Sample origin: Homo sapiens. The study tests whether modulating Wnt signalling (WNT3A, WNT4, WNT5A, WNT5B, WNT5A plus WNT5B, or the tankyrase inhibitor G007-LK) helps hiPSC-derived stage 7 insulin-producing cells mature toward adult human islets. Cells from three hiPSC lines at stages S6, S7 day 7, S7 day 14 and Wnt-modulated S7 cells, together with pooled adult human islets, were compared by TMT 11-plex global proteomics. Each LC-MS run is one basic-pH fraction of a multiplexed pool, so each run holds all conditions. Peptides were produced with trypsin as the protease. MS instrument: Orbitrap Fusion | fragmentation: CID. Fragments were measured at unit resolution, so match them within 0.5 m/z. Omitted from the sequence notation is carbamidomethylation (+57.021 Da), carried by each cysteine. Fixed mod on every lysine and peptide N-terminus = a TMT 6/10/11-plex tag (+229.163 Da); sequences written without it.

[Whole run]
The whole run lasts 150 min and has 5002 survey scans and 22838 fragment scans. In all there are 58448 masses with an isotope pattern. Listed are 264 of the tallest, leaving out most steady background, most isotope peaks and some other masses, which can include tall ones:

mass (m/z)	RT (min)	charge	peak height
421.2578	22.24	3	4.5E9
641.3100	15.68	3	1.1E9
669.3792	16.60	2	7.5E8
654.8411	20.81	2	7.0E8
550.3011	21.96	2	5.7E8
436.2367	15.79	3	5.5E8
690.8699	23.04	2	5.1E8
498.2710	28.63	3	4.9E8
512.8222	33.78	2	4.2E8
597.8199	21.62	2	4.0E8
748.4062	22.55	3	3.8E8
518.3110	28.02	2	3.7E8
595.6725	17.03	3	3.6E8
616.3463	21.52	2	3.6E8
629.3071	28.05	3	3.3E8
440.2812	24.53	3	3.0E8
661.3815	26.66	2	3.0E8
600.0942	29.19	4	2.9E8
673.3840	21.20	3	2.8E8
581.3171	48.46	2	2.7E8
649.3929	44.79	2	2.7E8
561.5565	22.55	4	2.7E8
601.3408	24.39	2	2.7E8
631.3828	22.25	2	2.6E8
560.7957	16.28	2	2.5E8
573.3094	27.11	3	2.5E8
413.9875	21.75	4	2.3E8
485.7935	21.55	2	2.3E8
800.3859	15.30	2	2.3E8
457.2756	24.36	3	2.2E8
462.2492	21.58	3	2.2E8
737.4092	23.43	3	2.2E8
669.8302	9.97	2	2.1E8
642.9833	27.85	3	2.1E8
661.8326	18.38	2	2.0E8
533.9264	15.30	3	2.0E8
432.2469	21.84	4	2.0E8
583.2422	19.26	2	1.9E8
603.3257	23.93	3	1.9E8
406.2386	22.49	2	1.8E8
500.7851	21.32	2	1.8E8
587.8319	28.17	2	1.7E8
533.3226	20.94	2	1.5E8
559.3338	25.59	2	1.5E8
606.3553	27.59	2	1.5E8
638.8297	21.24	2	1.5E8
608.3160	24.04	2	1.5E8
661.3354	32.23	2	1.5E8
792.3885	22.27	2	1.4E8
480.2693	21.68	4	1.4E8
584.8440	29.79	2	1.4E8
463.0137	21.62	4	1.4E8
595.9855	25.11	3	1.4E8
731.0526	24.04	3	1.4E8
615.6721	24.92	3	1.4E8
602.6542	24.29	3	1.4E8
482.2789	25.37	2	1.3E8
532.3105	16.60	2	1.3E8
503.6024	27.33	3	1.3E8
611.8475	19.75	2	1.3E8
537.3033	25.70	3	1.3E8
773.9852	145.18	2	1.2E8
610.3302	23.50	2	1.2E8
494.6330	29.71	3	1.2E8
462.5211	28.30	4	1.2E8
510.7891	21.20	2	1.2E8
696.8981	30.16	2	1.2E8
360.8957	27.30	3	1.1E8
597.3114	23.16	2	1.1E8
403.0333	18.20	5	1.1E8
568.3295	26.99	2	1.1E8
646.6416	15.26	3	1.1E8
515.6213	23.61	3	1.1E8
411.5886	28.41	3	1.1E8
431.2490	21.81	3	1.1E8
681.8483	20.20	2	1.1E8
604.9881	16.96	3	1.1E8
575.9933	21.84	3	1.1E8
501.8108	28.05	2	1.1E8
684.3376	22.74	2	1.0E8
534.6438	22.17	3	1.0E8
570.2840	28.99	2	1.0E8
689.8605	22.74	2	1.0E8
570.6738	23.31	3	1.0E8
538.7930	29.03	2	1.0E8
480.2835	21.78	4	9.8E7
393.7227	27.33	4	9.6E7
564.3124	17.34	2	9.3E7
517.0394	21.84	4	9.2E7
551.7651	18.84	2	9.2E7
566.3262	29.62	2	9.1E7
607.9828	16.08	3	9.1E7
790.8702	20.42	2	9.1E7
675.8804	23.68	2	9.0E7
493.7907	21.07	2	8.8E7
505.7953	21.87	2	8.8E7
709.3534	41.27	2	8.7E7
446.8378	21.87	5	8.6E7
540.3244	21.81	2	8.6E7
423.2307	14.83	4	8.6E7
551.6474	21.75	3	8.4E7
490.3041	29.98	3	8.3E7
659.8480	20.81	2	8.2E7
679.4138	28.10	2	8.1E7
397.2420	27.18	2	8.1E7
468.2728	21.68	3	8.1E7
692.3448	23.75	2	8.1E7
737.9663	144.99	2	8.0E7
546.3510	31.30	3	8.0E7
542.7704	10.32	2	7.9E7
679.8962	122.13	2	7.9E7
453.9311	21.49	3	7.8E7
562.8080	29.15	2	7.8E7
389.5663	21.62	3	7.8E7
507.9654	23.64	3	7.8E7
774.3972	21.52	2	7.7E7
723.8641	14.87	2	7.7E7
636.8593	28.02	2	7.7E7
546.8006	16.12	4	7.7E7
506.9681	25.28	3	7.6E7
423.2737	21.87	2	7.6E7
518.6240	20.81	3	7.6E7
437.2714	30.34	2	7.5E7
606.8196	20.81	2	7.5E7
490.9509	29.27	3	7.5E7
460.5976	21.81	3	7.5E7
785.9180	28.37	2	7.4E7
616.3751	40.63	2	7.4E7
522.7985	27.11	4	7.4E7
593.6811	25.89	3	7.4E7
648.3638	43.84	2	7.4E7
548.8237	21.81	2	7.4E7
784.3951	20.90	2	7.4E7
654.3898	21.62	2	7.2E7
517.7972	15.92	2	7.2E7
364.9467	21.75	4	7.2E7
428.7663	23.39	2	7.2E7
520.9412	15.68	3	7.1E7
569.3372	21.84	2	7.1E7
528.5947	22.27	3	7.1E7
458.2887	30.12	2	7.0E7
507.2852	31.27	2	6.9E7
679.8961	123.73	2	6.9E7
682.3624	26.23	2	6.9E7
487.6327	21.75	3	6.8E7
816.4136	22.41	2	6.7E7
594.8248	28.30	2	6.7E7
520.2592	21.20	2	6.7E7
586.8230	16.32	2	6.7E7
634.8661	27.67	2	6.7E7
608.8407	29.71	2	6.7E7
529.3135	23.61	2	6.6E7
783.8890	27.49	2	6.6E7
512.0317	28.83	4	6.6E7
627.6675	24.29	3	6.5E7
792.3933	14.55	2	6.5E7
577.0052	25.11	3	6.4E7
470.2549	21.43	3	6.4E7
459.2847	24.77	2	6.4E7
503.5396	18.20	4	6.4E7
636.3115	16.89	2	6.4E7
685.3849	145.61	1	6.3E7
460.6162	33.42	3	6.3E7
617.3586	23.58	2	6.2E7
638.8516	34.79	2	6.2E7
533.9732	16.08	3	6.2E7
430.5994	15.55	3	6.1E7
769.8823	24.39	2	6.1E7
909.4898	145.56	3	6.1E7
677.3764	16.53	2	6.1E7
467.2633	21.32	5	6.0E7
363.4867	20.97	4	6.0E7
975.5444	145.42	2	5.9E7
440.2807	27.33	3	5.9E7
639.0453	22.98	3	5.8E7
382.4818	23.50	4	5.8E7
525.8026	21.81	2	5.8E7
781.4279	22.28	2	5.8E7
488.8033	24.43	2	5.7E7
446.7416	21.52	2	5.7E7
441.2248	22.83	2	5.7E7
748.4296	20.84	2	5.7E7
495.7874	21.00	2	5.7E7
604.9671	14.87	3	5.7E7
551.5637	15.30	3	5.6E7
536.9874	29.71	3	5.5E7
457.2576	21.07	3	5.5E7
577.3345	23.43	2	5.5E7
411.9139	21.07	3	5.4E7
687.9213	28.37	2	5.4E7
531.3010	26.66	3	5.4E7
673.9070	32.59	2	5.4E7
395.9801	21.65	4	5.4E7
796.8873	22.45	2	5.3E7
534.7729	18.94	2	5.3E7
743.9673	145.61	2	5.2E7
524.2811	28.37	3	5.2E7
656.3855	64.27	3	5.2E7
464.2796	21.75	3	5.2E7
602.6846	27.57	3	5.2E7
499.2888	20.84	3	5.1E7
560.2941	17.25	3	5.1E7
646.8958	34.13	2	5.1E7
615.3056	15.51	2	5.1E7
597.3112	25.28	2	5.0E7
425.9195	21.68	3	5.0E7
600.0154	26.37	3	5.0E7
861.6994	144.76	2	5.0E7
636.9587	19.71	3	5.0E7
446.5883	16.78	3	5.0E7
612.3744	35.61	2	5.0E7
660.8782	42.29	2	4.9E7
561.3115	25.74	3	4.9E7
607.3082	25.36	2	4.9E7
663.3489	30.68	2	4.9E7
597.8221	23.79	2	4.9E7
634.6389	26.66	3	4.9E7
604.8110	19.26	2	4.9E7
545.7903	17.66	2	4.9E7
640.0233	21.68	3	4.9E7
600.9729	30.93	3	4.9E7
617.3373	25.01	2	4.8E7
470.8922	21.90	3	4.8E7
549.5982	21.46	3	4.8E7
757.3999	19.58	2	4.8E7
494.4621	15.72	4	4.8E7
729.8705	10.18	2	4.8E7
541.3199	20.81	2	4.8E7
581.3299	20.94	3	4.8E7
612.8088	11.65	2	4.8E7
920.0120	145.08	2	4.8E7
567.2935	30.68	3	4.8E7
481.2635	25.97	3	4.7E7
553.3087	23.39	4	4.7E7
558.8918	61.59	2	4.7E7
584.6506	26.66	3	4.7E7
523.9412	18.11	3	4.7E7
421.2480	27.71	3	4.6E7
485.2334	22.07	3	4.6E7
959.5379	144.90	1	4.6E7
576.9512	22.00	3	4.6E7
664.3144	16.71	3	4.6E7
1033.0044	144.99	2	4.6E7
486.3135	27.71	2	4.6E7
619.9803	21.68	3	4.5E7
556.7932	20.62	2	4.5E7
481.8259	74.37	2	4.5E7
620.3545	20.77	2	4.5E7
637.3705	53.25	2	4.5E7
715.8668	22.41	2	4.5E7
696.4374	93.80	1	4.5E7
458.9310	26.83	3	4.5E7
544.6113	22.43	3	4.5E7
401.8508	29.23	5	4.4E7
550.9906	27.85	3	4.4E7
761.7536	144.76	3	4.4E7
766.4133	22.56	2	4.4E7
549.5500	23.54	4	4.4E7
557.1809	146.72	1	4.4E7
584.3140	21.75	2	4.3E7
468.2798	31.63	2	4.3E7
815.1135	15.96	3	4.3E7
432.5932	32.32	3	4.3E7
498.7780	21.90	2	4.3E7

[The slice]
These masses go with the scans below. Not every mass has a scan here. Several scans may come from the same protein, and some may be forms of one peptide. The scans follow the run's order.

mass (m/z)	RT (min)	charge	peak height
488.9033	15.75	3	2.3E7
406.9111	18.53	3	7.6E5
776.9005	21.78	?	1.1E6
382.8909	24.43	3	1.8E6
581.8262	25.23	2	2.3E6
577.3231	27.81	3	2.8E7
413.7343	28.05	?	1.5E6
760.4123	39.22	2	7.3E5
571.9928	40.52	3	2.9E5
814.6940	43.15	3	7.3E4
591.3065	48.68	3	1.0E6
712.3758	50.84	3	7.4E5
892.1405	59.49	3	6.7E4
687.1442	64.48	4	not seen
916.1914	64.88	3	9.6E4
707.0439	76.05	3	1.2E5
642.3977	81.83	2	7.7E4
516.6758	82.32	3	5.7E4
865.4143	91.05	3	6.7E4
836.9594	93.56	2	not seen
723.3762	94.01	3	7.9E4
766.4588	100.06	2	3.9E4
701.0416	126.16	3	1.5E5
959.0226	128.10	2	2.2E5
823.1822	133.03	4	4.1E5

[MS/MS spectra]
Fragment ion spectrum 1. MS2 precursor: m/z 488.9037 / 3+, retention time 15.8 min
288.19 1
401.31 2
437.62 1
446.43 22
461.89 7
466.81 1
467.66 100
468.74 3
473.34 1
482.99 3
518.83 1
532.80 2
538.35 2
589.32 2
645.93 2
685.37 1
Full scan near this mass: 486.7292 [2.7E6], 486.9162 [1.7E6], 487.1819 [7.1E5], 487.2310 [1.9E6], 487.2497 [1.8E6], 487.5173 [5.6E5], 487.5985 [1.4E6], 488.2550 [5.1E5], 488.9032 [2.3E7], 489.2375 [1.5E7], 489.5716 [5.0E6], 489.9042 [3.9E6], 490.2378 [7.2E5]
Best candidate: ENCM[Oxidation]M[Oxidation]HLLR
Probability correct: 90%
Peak identities: 482.99 -> p-H2O^3+, 538.35 -> y4, 685.37 -> y5

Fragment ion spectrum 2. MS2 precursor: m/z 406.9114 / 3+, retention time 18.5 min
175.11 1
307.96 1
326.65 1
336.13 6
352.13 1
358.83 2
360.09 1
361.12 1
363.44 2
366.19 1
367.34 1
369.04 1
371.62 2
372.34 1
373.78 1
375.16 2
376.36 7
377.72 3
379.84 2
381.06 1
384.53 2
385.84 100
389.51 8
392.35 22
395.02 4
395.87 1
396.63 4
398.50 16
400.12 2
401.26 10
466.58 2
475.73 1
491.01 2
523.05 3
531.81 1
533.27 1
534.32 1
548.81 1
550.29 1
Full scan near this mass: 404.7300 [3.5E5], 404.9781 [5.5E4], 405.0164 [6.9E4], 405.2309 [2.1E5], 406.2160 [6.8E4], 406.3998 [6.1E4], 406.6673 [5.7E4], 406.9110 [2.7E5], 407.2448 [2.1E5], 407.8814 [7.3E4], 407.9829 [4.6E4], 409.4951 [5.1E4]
Best candidate: RVEAM[Oxidation]VIR
Probability correct: 95%
Peak identities: 401.26 -> p-H2O^3+, 523.05 -> b7^2+

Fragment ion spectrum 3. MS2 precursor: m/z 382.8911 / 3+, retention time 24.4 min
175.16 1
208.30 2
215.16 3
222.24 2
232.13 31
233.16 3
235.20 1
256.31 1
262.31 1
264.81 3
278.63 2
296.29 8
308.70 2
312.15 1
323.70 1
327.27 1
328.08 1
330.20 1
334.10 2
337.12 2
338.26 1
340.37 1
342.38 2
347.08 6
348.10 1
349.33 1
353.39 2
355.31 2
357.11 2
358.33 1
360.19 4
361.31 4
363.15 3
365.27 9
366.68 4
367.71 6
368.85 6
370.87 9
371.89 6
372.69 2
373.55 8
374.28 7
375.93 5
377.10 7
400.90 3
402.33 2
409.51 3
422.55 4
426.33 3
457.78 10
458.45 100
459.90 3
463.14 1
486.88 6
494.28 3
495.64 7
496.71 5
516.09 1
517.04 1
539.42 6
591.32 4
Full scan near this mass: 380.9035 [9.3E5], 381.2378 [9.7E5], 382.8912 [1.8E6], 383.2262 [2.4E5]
Best candidate: RGLPFDGR
Probability correct: 99%
Peak identities: 232.13 -> y2, 296.29 -> y5^2+, 347.08 -> y3, 458.45 -> b6^2+, 494.28 -> y4, 591.32 -> y5

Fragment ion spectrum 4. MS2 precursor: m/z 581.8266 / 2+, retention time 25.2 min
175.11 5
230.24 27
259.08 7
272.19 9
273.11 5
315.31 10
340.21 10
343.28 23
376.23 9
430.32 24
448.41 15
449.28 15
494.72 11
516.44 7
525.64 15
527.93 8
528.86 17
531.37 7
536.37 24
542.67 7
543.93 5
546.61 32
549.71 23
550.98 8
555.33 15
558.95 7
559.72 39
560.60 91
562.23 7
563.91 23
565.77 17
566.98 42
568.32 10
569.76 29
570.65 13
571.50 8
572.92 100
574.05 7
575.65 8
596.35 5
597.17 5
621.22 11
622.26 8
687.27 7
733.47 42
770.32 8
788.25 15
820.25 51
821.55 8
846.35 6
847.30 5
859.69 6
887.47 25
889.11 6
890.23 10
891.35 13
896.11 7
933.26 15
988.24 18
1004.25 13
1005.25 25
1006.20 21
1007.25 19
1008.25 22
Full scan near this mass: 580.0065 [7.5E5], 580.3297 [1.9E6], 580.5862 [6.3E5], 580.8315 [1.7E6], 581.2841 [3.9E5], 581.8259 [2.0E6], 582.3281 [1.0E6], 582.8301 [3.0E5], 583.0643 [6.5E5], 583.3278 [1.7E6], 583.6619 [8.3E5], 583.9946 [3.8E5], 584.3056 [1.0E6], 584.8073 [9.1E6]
Best candidate: LSPCTVTR
Probability correct: 99%
Peak identities: 175.11 -> y1, 259.08 -> y2-NH3, 315.31 -> a1, 343.28 -> b1, 430.32 -> b2, 572.92 -> p-H2O^2+, 687.27 -> b4, 733.47 -> y6, 770.32 -> b5-H2O, 788.25 -> b5, 820.25 -> y7, 887.47 -> b6

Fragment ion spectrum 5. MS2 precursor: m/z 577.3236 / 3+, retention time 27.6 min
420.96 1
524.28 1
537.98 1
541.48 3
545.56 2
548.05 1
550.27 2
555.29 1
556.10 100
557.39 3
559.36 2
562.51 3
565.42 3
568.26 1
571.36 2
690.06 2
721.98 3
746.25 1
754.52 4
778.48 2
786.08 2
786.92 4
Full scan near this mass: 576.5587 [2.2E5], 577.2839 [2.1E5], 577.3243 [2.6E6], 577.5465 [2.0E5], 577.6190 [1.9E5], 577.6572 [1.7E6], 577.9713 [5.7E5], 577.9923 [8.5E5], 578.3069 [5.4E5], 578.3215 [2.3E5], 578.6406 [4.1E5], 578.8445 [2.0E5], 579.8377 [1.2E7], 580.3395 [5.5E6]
Best candidate: KTM[Oxidation]VCAGGYIR
Probability correct: 90%
Peak identities: 565.42 -> y5, 721.98 -> b9^2+, 778.48 -> b10^2+

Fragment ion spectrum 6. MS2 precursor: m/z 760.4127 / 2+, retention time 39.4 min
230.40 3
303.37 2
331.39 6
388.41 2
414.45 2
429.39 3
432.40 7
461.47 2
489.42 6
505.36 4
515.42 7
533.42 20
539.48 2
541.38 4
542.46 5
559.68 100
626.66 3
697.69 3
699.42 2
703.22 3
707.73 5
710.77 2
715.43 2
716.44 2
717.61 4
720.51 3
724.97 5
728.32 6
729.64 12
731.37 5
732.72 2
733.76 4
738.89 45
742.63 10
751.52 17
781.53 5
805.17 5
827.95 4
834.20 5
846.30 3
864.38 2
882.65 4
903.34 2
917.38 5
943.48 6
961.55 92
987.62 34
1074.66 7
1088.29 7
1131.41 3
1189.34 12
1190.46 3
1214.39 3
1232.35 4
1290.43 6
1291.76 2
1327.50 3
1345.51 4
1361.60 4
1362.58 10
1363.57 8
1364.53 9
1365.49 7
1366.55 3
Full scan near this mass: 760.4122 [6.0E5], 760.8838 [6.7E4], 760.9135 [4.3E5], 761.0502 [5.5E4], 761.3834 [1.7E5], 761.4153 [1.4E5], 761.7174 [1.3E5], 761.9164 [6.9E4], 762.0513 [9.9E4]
Best candidate: TTTPESDLGTLR
Probability correct: 99%
Peak identities: 303.37 -> a1, 331.39 -> b1, 414.45 -> b2-H2O, 429.39 -> y4-NH3, 432.40 -> b2, 505.36 -> a3, 515.42 -> b3-H2O, 533.42 -> b3, 541.38 -> y5-H2O, 542.46 -> y5-NH3, 559.68 -> y5, 751.52 -> p-H2O^2+, 943.48 -> b7-H2O, 961.55 -> b7, 987.62 -> y9, 1074.66 -> b8

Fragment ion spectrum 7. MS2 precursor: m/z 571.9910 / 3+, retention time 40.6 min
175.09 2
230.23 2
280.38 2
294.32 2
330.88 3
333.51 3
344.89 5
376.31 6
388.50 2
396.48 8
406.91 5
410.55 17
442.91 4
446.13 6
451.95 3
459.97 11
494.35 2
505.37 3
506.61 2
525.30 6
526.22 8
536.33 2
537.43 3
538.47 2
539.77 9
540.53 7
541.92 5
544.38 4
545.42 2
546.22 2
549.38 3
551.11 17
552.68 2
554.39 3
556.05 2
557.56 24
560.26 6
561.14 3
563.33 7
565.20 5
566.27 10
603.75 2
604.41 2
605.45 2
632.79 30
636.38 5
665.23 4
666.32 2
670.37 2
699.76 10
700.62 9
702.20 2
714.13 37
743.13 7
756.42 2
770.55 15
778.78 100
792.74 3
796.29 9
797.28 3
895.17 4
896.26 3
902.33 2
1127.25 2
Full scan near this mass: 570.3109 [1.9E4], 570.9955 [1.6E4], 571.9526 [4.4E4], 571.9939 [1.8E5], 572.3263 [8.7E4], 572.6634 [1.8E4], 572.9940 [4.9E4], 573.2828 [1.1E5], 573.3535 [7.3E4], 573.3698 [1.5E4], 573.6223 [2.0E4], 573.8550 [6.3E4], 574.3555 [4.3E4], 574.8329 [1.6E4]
Against scan 5, the neutral mass is about 16.00 Da lighter. The peaks in common include scan 5's y5. Shifted by that mass, divided by the ion's charge: scan 5's b9^2+ to 714.13, b10^2+ to 770.55.
Best candidate: KTMVCAGGYIR
Probability correct: 99%
Peak identities: 175.09 -> y1, 410.55 -> b3^2+, 459.97 -> b4^2+, 539.77 -> b5^2+, 565.20 -> y5, 603.75 -> b7^2+, 632.79 -> b8^2+, 636.38 -> y6, 714.13 -> b9^2+, 770.55 -> b10^2+, 796.29 -> y7, 797.28 -> y7 isotope

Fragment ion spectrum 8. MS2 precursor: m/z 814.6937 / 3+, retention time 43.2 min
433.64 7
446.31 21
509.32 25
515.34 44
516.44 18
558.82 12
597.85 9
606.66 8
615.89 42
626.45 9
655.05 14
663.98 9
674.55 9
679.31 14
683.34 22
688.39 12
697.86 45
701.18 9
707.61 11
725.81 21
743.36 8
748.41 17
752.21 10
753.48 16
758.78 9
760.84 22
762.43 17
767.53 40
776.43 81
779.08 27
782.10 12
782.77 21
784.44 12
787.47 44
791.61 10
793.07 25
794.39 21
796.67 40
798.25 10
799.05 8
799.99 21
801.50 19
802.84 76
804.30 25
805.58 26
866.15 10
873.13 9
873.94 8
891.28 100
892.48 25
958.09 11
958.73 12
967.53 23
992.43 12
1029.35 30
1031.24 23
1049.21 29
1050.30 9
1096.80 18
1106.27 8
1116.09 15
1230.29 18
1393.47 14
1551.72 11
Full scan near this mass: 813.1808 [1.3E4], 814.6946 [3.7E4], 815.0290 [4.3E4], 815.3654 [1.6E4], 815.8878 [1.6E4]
Best candidate: M[Oxidation]GM[Oxidation]GNNYSGGYGTPDGLGGYGR
Probability correct: 99%
Peak identities: 433.64 -> b6^2+, 446.31 -> y9^2+, 509.32 -> y5, 515.34 -> b7^2+, 606.66 -> y12^2+, 615.89 -> b10^2+, 663.98 -> y14^2+, 679.31 -> y7, 688.39 -> b11-H2O^2+, 707.61 -> y15^2+, 725.81 -> b12^2+, 752.21 -> b5, 767.53 -> b13-H2O^2+, 776.43 -> b13^2+, 794.39 -> y8, 866.15 -> b6, 891.28 -> y9, 892.48 -> y9 isotope, 967.53 -> b17^2+, 992.43 -> y10, 1029.35 -> b7, 1106.27 -> b20^2+, 1230.29 -> b10, 1393.47 -> b11, 1551.72 -> b13

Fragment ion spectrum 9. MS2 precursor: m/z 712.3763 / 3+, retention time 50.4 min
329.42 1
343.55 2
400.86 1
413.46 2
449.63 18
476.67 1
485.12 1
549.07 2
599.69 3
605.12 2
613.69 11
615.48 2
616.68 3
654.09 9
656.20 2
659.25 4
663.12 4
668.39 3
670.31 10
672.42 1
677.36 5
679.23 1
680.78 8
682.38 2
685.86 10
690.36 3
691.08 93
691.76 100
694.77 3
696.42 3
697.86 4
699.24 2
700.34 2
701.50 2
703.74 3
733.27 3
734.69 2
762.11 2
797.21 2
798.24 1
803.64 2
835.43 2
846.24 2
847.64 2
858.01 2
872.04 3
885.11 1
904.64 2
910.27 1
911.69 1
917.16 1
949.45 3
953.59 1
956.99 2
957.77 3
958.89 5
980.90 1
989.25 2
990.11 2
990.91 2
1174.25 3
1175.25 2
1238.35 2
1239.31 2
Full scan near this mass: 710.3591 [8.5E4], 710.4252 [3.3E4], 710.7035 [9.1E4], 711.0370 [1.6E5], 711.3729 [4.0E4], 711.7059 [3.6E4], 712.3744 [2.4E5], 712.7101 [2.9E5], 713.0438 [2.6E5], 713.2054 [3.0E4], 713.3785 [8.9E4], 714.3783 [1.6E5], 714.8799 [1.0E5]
Best candidate: VLSRPN[Deamidated]AQELPSM[Oxidation]YQR
Probability correct: 90%
Peak identities: 449.63 -> b6^2+, 549.07 -> b8^2+, 613.69 -> b9^2+, 670.31 -> b10^2+, 677.36 -> y11^2+, 762.11 -> b12^2+, 797.21 -> y6, 798.24 -> y6 isotope

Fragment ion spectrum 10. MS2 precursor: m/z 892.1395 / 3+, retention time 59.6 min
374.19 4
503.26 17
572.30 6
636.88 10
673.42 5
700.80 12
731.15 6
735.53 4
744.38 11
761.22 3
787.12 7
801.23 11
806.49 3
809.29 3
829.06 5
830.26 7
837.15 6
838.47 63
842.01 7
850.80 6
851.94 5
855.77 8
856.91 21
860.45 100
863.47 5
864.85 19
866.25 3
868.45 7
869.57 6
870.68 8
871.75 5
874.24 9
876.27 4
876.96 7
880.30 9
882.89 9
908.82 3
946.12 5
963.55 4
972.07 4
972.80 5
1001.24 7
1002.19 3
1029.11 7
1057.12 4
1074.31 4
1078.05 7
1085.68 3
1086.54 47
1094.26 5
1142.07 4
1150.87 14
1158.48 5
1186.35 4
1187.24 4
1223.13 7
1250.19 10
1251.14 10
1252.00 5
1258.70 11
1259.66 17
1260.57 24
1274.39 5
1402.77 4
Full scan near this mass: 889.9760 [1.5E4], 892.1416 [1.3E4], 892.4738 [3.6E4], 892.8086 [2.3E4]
Best candidate: EQGELKEQSLQSQLDEAQR
Probability correct: 99%
Peak identities: 374.19 -> y3, 503.26 -> y4, 636.88 -> b7^2+, 673.42 -> b4, 700.80 -> b8^2+, 744.38 -> b9^2+, 801.23 -> b10^2+, 864.85 -> b11^2+, 972.80 -> b13^2+, 1029.11 -> b14^2+, 1086.54 -> b15^2+, 1150.87 -> b16^2+, 1402.77 -> y12

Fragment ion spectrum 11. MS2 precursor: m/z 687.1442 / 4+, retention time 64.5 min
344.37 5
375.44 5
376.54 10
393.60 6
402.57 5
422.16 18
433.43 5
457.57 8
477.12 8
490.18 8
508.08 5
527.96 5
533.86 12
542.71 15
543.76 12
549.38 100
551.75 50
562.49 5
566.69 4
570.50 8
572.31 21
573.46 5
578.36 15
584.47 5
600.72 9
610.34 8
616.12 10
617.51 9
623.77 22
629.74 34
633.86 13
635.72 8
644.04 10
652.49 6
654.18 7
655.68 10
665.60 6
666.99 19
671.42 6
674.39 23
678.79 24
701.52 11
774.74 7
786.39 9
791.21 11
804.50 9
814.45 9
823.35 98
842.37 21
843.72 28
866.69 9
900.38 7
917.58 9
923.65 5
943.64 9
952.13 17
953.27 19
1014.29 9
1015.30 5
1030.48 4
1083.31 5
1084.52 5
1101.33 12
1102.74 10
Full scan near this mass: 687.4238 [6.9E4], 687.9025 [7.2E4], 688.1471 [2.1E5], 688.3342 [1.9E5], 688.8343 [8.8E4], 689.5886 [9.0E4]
Best candidate: LLQTTNNSPM[Oxidation]NSKPQQIK
Probability correct: 99%
Peak identities: 549.38 -> y10^3+, 584.47 -> b3, 616.12 -> y12^3+, 617.51 -> y3, 644.04 -> y7^2+, 786.39 -> b5, 823.35 -> y10^2+, 842.37 -> y5, 866.69 -> y11^2+, 900.38 -> b6, 923.65 -> y12^2+, 943.64 -> b13-H2O^2+, 1014.29 -> b7, 1015.30 -> b7 isotope, 1101.33 -> b8

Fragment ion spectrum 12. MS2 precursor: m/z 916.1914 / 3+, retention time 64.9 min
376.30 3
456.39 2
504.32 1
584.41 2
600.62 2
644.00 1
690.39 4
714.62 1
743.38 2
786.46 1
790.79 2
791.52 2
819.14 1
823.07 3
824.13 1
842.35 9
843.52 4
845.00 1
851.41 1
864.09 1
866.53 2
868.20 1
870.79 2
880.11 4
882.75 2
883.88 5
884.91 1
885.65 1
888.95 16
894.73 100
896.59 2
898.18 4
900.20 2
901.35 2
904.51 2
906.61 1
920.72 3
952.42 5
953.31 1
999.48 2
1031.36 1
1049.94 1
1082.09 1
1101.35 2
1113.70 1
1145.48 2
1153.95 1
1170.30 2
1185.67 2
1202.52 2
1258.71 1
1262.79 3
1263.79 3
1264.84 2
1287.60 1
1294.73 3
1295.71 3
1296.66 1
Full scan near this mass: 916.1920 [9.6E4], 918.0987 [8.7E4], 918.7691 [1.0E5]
Best candidate: LLQTTNNSPM[Oxidation]NSKPQQIK selected as M+1
Probability correct: 70%
Other possibilities: LLQTTNNSP[Oxidation]MNSKPQQIK selected as M+1 [20%]
Peak identities (top candidate): 376.30 -> y1, 823.07 -> y10^2+, 842.35 -> y5, 843.52 -> y5 isotope, 866.53 -> y11^2+, 952.42 -> b13^2+, 1101.35 -> b8, 1202.52 -> y17^2+

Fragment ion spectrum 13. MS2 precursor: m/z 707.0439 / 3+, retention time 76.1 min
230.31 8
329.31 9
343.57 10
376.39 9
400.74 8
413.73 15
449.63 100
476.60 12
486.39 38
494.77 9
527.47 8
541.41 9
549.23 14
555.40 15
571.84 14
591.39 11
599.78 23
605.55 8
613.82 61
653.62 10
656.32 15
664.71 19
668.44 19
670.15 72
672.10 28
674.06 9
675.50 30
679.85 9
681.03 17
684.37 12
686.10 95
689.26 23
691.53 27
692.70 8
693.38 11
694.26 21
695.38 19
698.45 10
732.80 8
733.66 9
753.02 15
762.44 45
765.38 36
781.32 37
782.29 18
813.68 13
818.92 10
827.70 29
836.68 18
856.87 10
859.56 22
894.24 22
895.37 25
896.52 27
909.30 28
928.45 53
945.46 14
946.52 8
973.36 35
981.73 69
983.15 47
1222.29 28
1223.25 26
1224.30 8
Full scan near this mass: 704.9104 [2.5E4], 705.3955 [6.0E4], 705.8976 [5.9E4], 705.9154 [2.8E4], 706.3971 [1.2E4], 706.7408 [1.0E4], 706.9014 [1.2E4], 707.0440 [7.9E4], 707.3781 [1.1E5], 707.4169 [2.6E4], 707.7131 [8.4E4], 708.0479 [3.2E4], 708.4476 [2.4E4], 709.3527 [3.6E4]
Relative to scan 9, the neutral mass is about 16.00 Da lighter. The peaks in common include scan 9's b6^2+, b9^2+ and b10^2+. Shifted by that mass: that scan's y6 to 781.32.
Best candidate: VLSRPN[Deamidated]AQELPSMYQR
Probability correct: 85%
Peak identities: 449.63 -> b6^2+, 613.82 -> b9^2+, 670.15 -> b10^2+, 684.37 -> y5, 765.38 -> b5-NH3, 781.32 -> y6, 827.70 -> b13^2+, 894.24 -> y7, 909.30 -> b14^2+, 973.36 -> b15^2+, 1222.29 -> y10, 1223.25 -> y10 isotope

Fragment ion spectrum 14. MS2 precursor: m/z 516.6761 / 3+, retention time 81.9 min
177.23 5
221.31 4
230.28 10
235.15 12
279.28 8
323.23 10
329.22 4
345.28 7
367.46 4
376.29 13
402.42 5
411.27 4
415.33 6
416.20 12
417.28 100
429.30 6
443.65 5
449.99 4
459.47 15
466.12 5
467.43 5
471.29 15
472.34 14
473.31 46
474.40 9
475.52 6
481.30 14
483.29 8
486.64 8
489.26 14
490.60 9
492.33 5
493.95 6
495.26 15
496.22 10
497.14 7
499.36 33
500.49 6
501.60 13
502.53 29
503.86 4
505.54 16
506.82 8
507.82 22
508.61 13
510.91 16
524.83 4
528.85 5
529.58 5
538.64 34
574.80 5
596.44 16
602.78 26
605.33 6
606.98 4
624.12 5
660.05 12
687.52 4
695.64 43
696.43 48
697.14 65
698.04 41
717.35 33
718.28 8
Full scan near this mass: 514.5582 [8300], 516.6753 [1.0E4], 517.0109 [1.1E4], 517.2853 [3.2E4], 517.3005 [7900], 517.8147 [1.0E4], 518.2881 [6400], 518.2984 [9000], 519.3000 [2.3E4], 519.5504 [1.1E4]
Best candidate: DFIIKPK
Probability correct: 99%
Peak identities: 345.28 -> b1, 376.29 -> y1, 473.31 -> y2, 474.40 -> y2 isotope, 492.33 -> b2, 510.91 -> p-H2O^3+, 528.85 -> y5^2+, 538.64 -> b5^2+, 602.78 -> y6^2+, 605.33 -> b3

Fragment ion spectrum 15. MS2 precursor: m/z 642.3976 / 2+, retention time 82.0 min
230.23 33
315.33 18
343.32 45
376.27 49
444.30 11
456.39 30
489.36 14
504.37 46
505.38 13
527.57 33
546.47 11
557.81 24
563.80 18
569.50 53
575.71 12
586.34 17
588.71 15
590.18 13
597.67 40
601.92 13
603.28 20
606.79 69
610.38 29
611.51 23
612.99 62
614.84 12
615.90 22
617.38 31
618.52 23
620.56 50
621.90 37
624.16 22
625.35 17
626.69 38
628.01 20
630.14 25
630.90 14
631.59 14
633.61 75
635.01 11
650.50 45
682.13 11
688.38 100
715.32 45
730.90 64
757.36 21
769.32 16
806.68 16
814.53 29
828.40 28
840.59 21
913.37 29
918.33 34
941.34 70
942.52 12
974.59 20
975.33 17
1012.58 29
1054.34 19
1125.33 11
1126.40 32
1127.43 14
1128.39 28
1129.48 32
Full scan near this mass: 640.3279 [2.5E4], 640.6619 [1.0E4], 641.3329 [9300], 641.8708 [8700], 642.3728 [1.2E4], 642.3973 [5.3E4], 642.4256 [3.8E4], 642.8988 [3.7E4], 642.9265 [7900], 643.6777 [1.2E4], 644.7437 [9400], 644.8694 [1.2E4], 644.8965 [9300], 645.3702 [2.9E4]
Best candidate: LTAAEVVVPR
Probability correct: 99%
Peak identities: 315.33 -> a1, 343.32 -> b1, 444.30 -> b2, 569.50 -> y5, 586.34 -> b4, 633.61 -> p-H2O^2+, 715.32 -> b5, 769.32 -> y7, 814.53 -> b6, 840.59 -> y8, 913.37 -> b7, 941.34 -> y9, 942.52 -> y9 isotope, 1012.58 -> b8

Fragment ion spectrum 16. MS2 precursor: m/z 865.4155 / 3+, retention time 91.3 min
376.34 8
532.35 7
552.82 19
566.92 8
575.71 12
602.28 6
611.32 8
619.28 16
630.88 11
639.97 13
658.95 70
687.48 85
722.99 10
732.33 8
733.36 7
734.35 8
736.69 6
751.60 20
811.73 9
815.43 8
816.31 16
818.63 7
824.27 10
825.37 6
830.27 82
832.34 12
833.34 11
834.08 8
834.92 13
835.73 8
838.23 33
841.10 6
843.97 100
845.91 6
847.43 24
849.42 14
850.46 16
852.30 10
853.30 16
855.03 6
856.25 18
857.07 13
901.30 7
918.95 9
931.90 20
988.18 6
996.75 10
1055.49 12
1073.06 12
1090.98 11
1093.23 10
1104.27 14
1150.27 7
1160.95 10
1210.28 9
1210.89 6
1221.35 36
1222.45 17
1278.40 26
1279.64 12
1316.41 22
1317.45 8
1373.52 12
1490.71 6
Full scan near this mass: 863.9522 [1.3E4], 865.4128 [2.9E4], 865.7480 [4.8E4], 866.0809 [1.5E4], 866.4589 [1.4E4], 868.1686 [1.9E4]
Best candidate: AFAGTGTEEGAGPDPQM[Oxidation]LSEEVR
Probability correct: 99%
Peak identities: 552.82 -> y9^2+, 611.32 -> b11^2+, 619.28 -> y5, 630.88 -> b12-H2O^2+, 639.97 -> b12^2+, 658.95 -> y11^2+, 687.48 -> y12^2+, 722.99 -> y13^2+, 732.33 -> y6, 734.35 -> b6, 736.69 -> b14-H2O^2+, 751.60 -> y14^2+, 816.31 -> y15^2+, 849.42 -> b16-H2O^2+, 931.90 -> b17^2+, 988.18 -> b18^2+, 1093.23 -> b9, 1104.27 -> y9, 1150.27 -> b10, 1160.95 -> b21^2+, 1210.28 -> b22^2+, 1221.35 -> b11, 1222.45 -> b11 isotope, 1278.40 -> b12, 1316.41 -> y11, 1317.45 -> y11 isotope, 1373.52 -> y12, 1490.71 -> b14

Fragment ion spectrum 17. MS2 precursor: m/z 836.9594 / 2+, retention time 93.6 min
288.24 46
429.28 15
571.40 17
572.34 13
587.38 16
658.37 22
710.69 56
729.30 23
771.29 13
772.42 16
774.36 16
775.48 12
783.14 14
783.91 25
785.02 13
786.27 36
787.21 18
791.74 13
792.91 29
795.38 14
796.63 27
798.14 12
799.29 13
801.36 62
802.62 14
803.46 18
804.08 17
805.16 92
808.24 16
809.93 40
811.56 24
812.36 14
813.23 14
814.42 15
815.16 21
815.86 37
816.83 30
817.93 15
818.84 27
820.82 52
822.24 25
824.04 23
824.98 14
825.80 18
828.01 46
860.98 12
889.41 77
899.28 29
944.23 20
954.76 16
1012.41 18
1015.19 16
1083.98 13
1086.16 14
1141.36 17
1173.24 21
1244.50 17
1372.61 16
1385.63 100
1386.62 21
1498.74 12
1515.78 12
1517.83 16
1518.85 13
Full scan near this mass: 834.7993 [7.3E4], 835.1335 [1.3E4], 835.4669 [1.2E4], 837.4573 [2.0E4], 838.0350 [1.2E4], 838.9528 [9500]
Best candidate: AQASAAGILEEDLR
Probability correct: 99%
Peak identities: 288.24 -> y2, 429.28 -> b2, 587.38 -> b4 or y11^2+, 658.37 -> b5, 729.30 -> b6, 774.36 -> y6, 786.27 -> b7, 787.21 -> b7 isotope, 828.01 -> p-H2O^2+, 899.28 -> b8, 944.23 -> y8, 1012.41 -> b9, 1141.36 -> b10, 1244.50 -> y12, 1372.61 -> y13, 1385.63 -> b12, 1386.62 -> b12 isotope, 1498.74 -> b13

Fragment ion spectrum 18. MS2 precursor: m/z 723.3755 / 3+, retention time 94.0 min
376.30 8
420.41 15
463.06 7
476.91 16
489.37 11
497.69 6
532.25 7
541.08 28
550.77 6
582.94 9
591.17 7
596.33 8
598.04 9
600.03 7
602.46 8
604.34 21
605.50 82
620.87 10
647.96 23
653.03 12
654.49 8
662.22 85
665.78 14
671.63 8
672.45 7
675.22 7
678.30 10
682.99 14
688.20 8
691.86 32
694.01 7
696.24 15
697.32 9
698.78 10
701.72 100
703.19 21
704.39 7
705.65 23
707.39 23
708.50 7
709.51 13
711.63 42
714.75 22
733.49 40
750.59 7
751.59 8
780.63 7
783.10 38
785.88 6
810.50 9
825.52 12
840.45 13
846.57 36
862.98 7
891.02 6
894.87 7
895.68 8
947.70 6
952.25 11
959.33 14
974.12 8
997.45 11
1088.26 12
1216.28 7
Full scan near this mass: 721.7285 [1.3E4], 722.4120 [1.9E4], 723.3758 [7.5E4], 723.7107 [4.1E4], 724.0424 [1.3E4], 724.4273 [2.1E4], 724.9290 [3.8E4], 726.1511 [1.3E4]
Best candidate: QHTENIQELLEDTNVR
Probability correct: 99%
Peak identities: 420.41 -> b5^2+, 476.91 -> b6^2+, 489.37 -> y4, 541.08 -> b7^2+, 600.03 -> y10-H2O^2+, 604.34 -> y5, 605.50 -> b8^2+, 653.03 -> b9-H2O^2+, 662.22 -> b9^2+, 665.78 -> y11^2+, 707.39 -> b4-H2O, 709.51 -> b10-H2O^2+, 733.49 -> y6, 783.10 -> b11^2+, 840.45 -> b12^2+, 846.57 -> y7, 891.02 -> b13^2+, 997.45 -> b15^2+

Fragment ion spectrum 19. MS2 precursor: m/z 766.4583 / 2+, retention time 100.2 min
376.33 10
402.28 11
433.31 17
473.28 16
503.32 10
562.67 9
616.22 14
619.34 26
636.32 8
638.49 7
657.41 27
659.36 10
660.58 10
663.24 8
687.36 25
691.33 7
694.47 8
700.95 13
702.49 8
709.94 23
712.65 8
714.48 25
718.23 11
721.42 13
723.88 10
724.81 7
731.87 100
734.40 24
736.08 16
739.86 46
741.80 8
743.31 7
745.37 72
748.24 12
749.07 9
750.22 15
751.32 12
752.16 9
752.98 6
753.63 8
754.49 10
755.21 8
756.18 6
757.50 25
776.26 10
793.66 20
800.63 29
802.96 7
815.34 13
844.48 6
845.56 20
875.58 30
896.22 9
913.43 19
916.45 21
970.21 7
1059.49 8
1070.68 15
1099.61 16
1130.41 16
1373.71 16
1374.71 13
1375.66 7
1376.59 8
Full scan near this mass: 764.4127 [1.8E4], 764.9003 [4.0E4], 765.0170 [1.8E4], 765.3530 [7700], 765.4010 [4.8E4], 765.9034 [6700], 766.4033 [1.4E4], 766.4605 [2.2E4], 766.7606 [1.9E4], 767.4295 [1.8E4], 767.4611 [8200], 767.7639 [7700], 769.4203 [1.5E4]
Best candidate: GDTIALLGEGK
Probability correct: 99%
Peak identities: 376.33 -> y1, 402.28 -> b2, 433.31 -> y2, 503.32 -> b3, 616.22 -> b4, 619.34 -> y4, 687.36 -> b5, 714.48 -> y5-H2O, 757.50 -> p-H2O^2+, 800.63 -> b6, 845.56 -> y6, 913.43 -> b7, 916.45 -> y7, 1099.61 -> b9

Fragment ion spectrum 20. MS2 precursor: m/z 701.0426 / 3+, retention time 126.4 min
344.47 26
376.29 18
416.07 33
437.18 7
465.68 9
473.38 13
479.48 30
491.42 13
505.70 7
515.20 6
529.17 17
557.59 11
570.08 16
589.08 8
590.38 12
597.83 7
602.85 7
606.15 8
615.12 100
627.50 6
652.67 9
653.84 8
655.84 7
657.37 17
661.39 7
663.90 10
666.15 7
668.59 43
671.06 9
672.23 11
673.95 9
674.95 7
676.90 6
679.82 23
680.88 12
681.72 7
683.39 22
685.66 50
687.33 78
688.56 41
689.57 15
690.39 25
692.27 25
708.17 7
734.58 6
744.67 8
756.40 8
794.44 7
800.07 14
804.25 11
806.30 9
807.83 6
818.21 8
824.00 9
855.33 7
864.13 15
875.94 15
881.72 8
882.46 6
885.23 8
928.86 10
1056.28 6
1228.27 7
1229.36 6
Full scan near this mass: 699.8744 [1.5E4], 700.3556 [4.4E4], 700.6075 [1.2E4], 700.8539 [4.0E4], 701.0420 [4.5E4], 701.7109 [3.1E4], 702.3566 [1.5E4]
Best candidate: HELSNFVGDWPVDK
Probability correct: 99%
Peak identities: 344.47 -> y4^2+, 376.29 -> y1, 473.38 -> y2-H2O, 479.48 -> b6^2+, 491.42 -> y2, 529.17 -> b7^2+, 557.59 -> b8^2+, 590.38 -> y3, 615.12 -> b9^2+, 687.33 -> y4, 708.17 -> b10^2+, 756.40 -> b11^2+, 794.44 -> y12-H2O^2+, 806.30 -> b12^2+

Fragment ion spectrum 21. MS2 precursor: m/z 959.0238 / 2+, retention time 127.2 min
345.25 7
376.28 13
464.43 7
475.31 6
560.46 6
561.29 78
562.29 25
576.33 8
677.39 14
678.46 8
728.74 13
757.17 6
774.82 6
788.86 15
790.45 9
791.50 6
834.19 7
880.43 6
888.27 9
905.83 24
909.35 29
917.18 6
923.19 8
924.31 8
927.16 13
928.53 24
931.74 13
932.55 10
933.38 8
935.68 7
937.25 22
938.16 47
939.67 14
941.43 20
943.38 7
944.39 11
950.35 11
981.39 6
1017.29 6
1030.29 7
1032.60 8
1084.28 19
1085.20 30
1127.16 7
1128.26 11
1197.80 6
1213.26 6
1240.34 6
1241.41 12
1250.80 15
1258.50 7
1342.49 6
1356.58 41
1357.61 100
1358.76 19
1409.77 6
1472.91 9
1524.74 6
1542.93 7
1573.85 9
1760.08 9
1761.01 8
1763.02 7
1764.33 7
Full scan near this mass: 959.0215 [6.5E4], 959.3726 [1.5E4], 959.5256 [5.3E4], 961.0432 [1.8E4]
Best candidate: DTN[Deamidated]GSQFFITTVK
Probability correct: 95%
Peak identities: 345.25 -> b1, 376.28 -> y1, 475.31 -> y2, 561.29 -> b3, 562.29 -> b3 isotope, 576.33 -> y3, 677.39 -> y4, 678.46 -> y4 isotope, 790.45 -> y5, 937.25 -> y6, 1240.34 -> b9, 1356.58 -> y10, 1524.74 -> b12-NH3

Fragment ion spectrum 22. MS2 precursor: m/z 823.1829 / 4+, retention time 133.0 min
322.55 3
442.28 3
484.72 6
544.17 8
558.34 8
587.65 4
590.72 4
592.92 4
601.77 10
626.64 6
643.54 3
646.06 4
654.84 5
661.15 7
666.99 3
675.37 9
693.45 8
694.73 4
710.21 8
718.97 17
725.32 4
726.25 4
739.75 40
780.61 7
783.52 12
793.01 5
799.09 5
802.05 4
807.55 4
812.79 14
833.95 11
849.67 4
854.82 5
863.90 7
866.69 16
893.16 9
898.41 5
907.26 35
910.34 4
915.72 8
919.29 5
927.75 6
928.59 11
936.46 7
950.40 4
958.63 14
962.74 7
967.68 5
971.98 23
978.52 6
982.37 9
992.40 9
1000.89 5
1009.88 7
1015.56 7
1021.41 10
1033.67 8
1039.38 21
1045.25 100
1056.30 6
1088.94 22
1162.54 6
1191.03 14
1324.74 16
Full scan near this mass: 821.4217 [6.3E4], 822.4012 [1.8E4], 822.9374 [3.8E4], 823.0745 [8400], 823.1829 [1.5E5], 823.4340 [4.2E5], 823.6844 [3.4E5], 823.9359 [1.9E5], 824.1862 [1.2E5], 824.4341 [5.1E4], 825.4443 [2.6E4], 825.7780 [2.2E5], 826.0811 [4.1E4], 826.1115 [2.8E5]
Best candidate: QREPGLGFSFEFTEQQKEFQATAR
Probability correct: 99%
Peak identities: 601.77 -> b9^2+, 643.54 -> b3, 693.45 -> y6, 739.75 -> b11^2+, 812.79 -> b12^2+, 866.69 -> b18^3+, 907.26 -> y13^2+, 915.72 -> b19^3+, 967.68 -> b7, 971.98 -> y14^2+, 992.40 -> b15^2+, 1039.38 -> b23^3+, 1045.25 -> y15^2+, 1056.30 -> b16^2+, 1088.94 -> y16^2+, 1191.03 -> y18^2+

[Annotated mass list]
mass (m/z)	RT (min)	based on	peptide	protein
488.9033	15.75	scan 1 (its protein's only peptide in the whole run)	ENCM[Oxidation]M[Oxidation]HLLR	ABR (rests on one peptide)
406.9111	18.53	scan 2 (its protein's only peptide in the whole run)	RVEAM[Oxidation]VIR	DYNC2I2 (rests on one peptide)
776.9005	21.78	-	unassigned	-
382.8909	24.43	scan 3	RGLPFDGR	THOP1
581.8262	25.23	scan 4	LSPCTVTR	MED16
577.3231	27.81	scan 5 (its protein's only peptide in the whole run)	KTM[Oxidation]VCAGGYIR	CELA3A (rests on one peptide)
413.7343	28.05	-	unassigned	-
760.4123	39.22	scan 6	TTTPESDLGTLR	TENM3
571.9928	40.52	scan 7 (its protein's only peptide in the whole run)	KTMVCAGGYIR	CELA3A (rests on one peptide)
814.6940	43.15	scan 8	M[Oxidation]GM[Oxidation]GNNYSGGYGTPDGLGGYGR	HNRNPH3
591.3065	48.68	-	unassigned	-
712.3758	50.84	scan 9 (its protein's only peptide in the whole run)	VLSRPN[Deamidated]AQELPSM[Oxidation]YQR	PHB2 (rests on one peptide)
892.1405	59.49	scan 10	EQGELKEQSLQSQLDEAQR	CEP250
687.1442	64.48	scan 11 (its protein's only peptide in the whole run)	LLQTTNNSPM[Oxidation]NSKPQQIK	GTPBP1 (rests on one peptide)
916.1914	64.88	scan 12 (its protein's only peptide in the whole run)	LLQTTNNSPM[Oxidation]NSKPQQIK selected as M+1 (site uncertain)	GTPBP1 (rests on one peptide)
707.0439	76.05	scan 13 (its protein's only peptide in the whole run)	VLSRPN[Deamidated]AQELPSMYQR	PHB2 (rests on one peptide)
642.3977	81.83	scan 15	LTAAEVVVPR	IGF2BP1
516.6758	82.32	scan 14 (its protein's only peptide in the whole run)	DFIIKPK	GREB1L (rests on one peptide)
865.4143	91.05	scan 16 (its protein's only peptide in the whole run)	AFAGTGTEEGAGPDPQM[Oxidation]LSEEVR	APOA5 (rests on one peptide)
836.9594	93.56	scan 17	AQASAAGILEEDLR	CEP250
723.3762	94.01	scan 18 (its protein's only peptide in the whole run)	QHTENIQELLEDTNVR	CEP112 (rests on one peptide)
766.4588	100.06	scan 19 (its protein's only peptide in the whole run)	GDTIALLGEGK	MACC1 (rests on one peptide)
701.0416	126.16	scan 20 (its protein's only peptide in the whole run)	HELSNFVGDWPVDK	N4BP2 (rests on one peptide)
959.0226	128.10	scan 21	DTN[Deamidated]GSQFFITTVK	PPIB
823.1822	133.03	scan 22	QREPGLGFSFEFTEQQKEFQATAR	ACADM

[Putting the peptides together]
- Scans 10 and 17: 2 peptides of Centrosome-associated protein CEP250 (CEP250, Q9BV73). These scans cover residues 1369-1382 and 1792-1810 of its 2442 residues.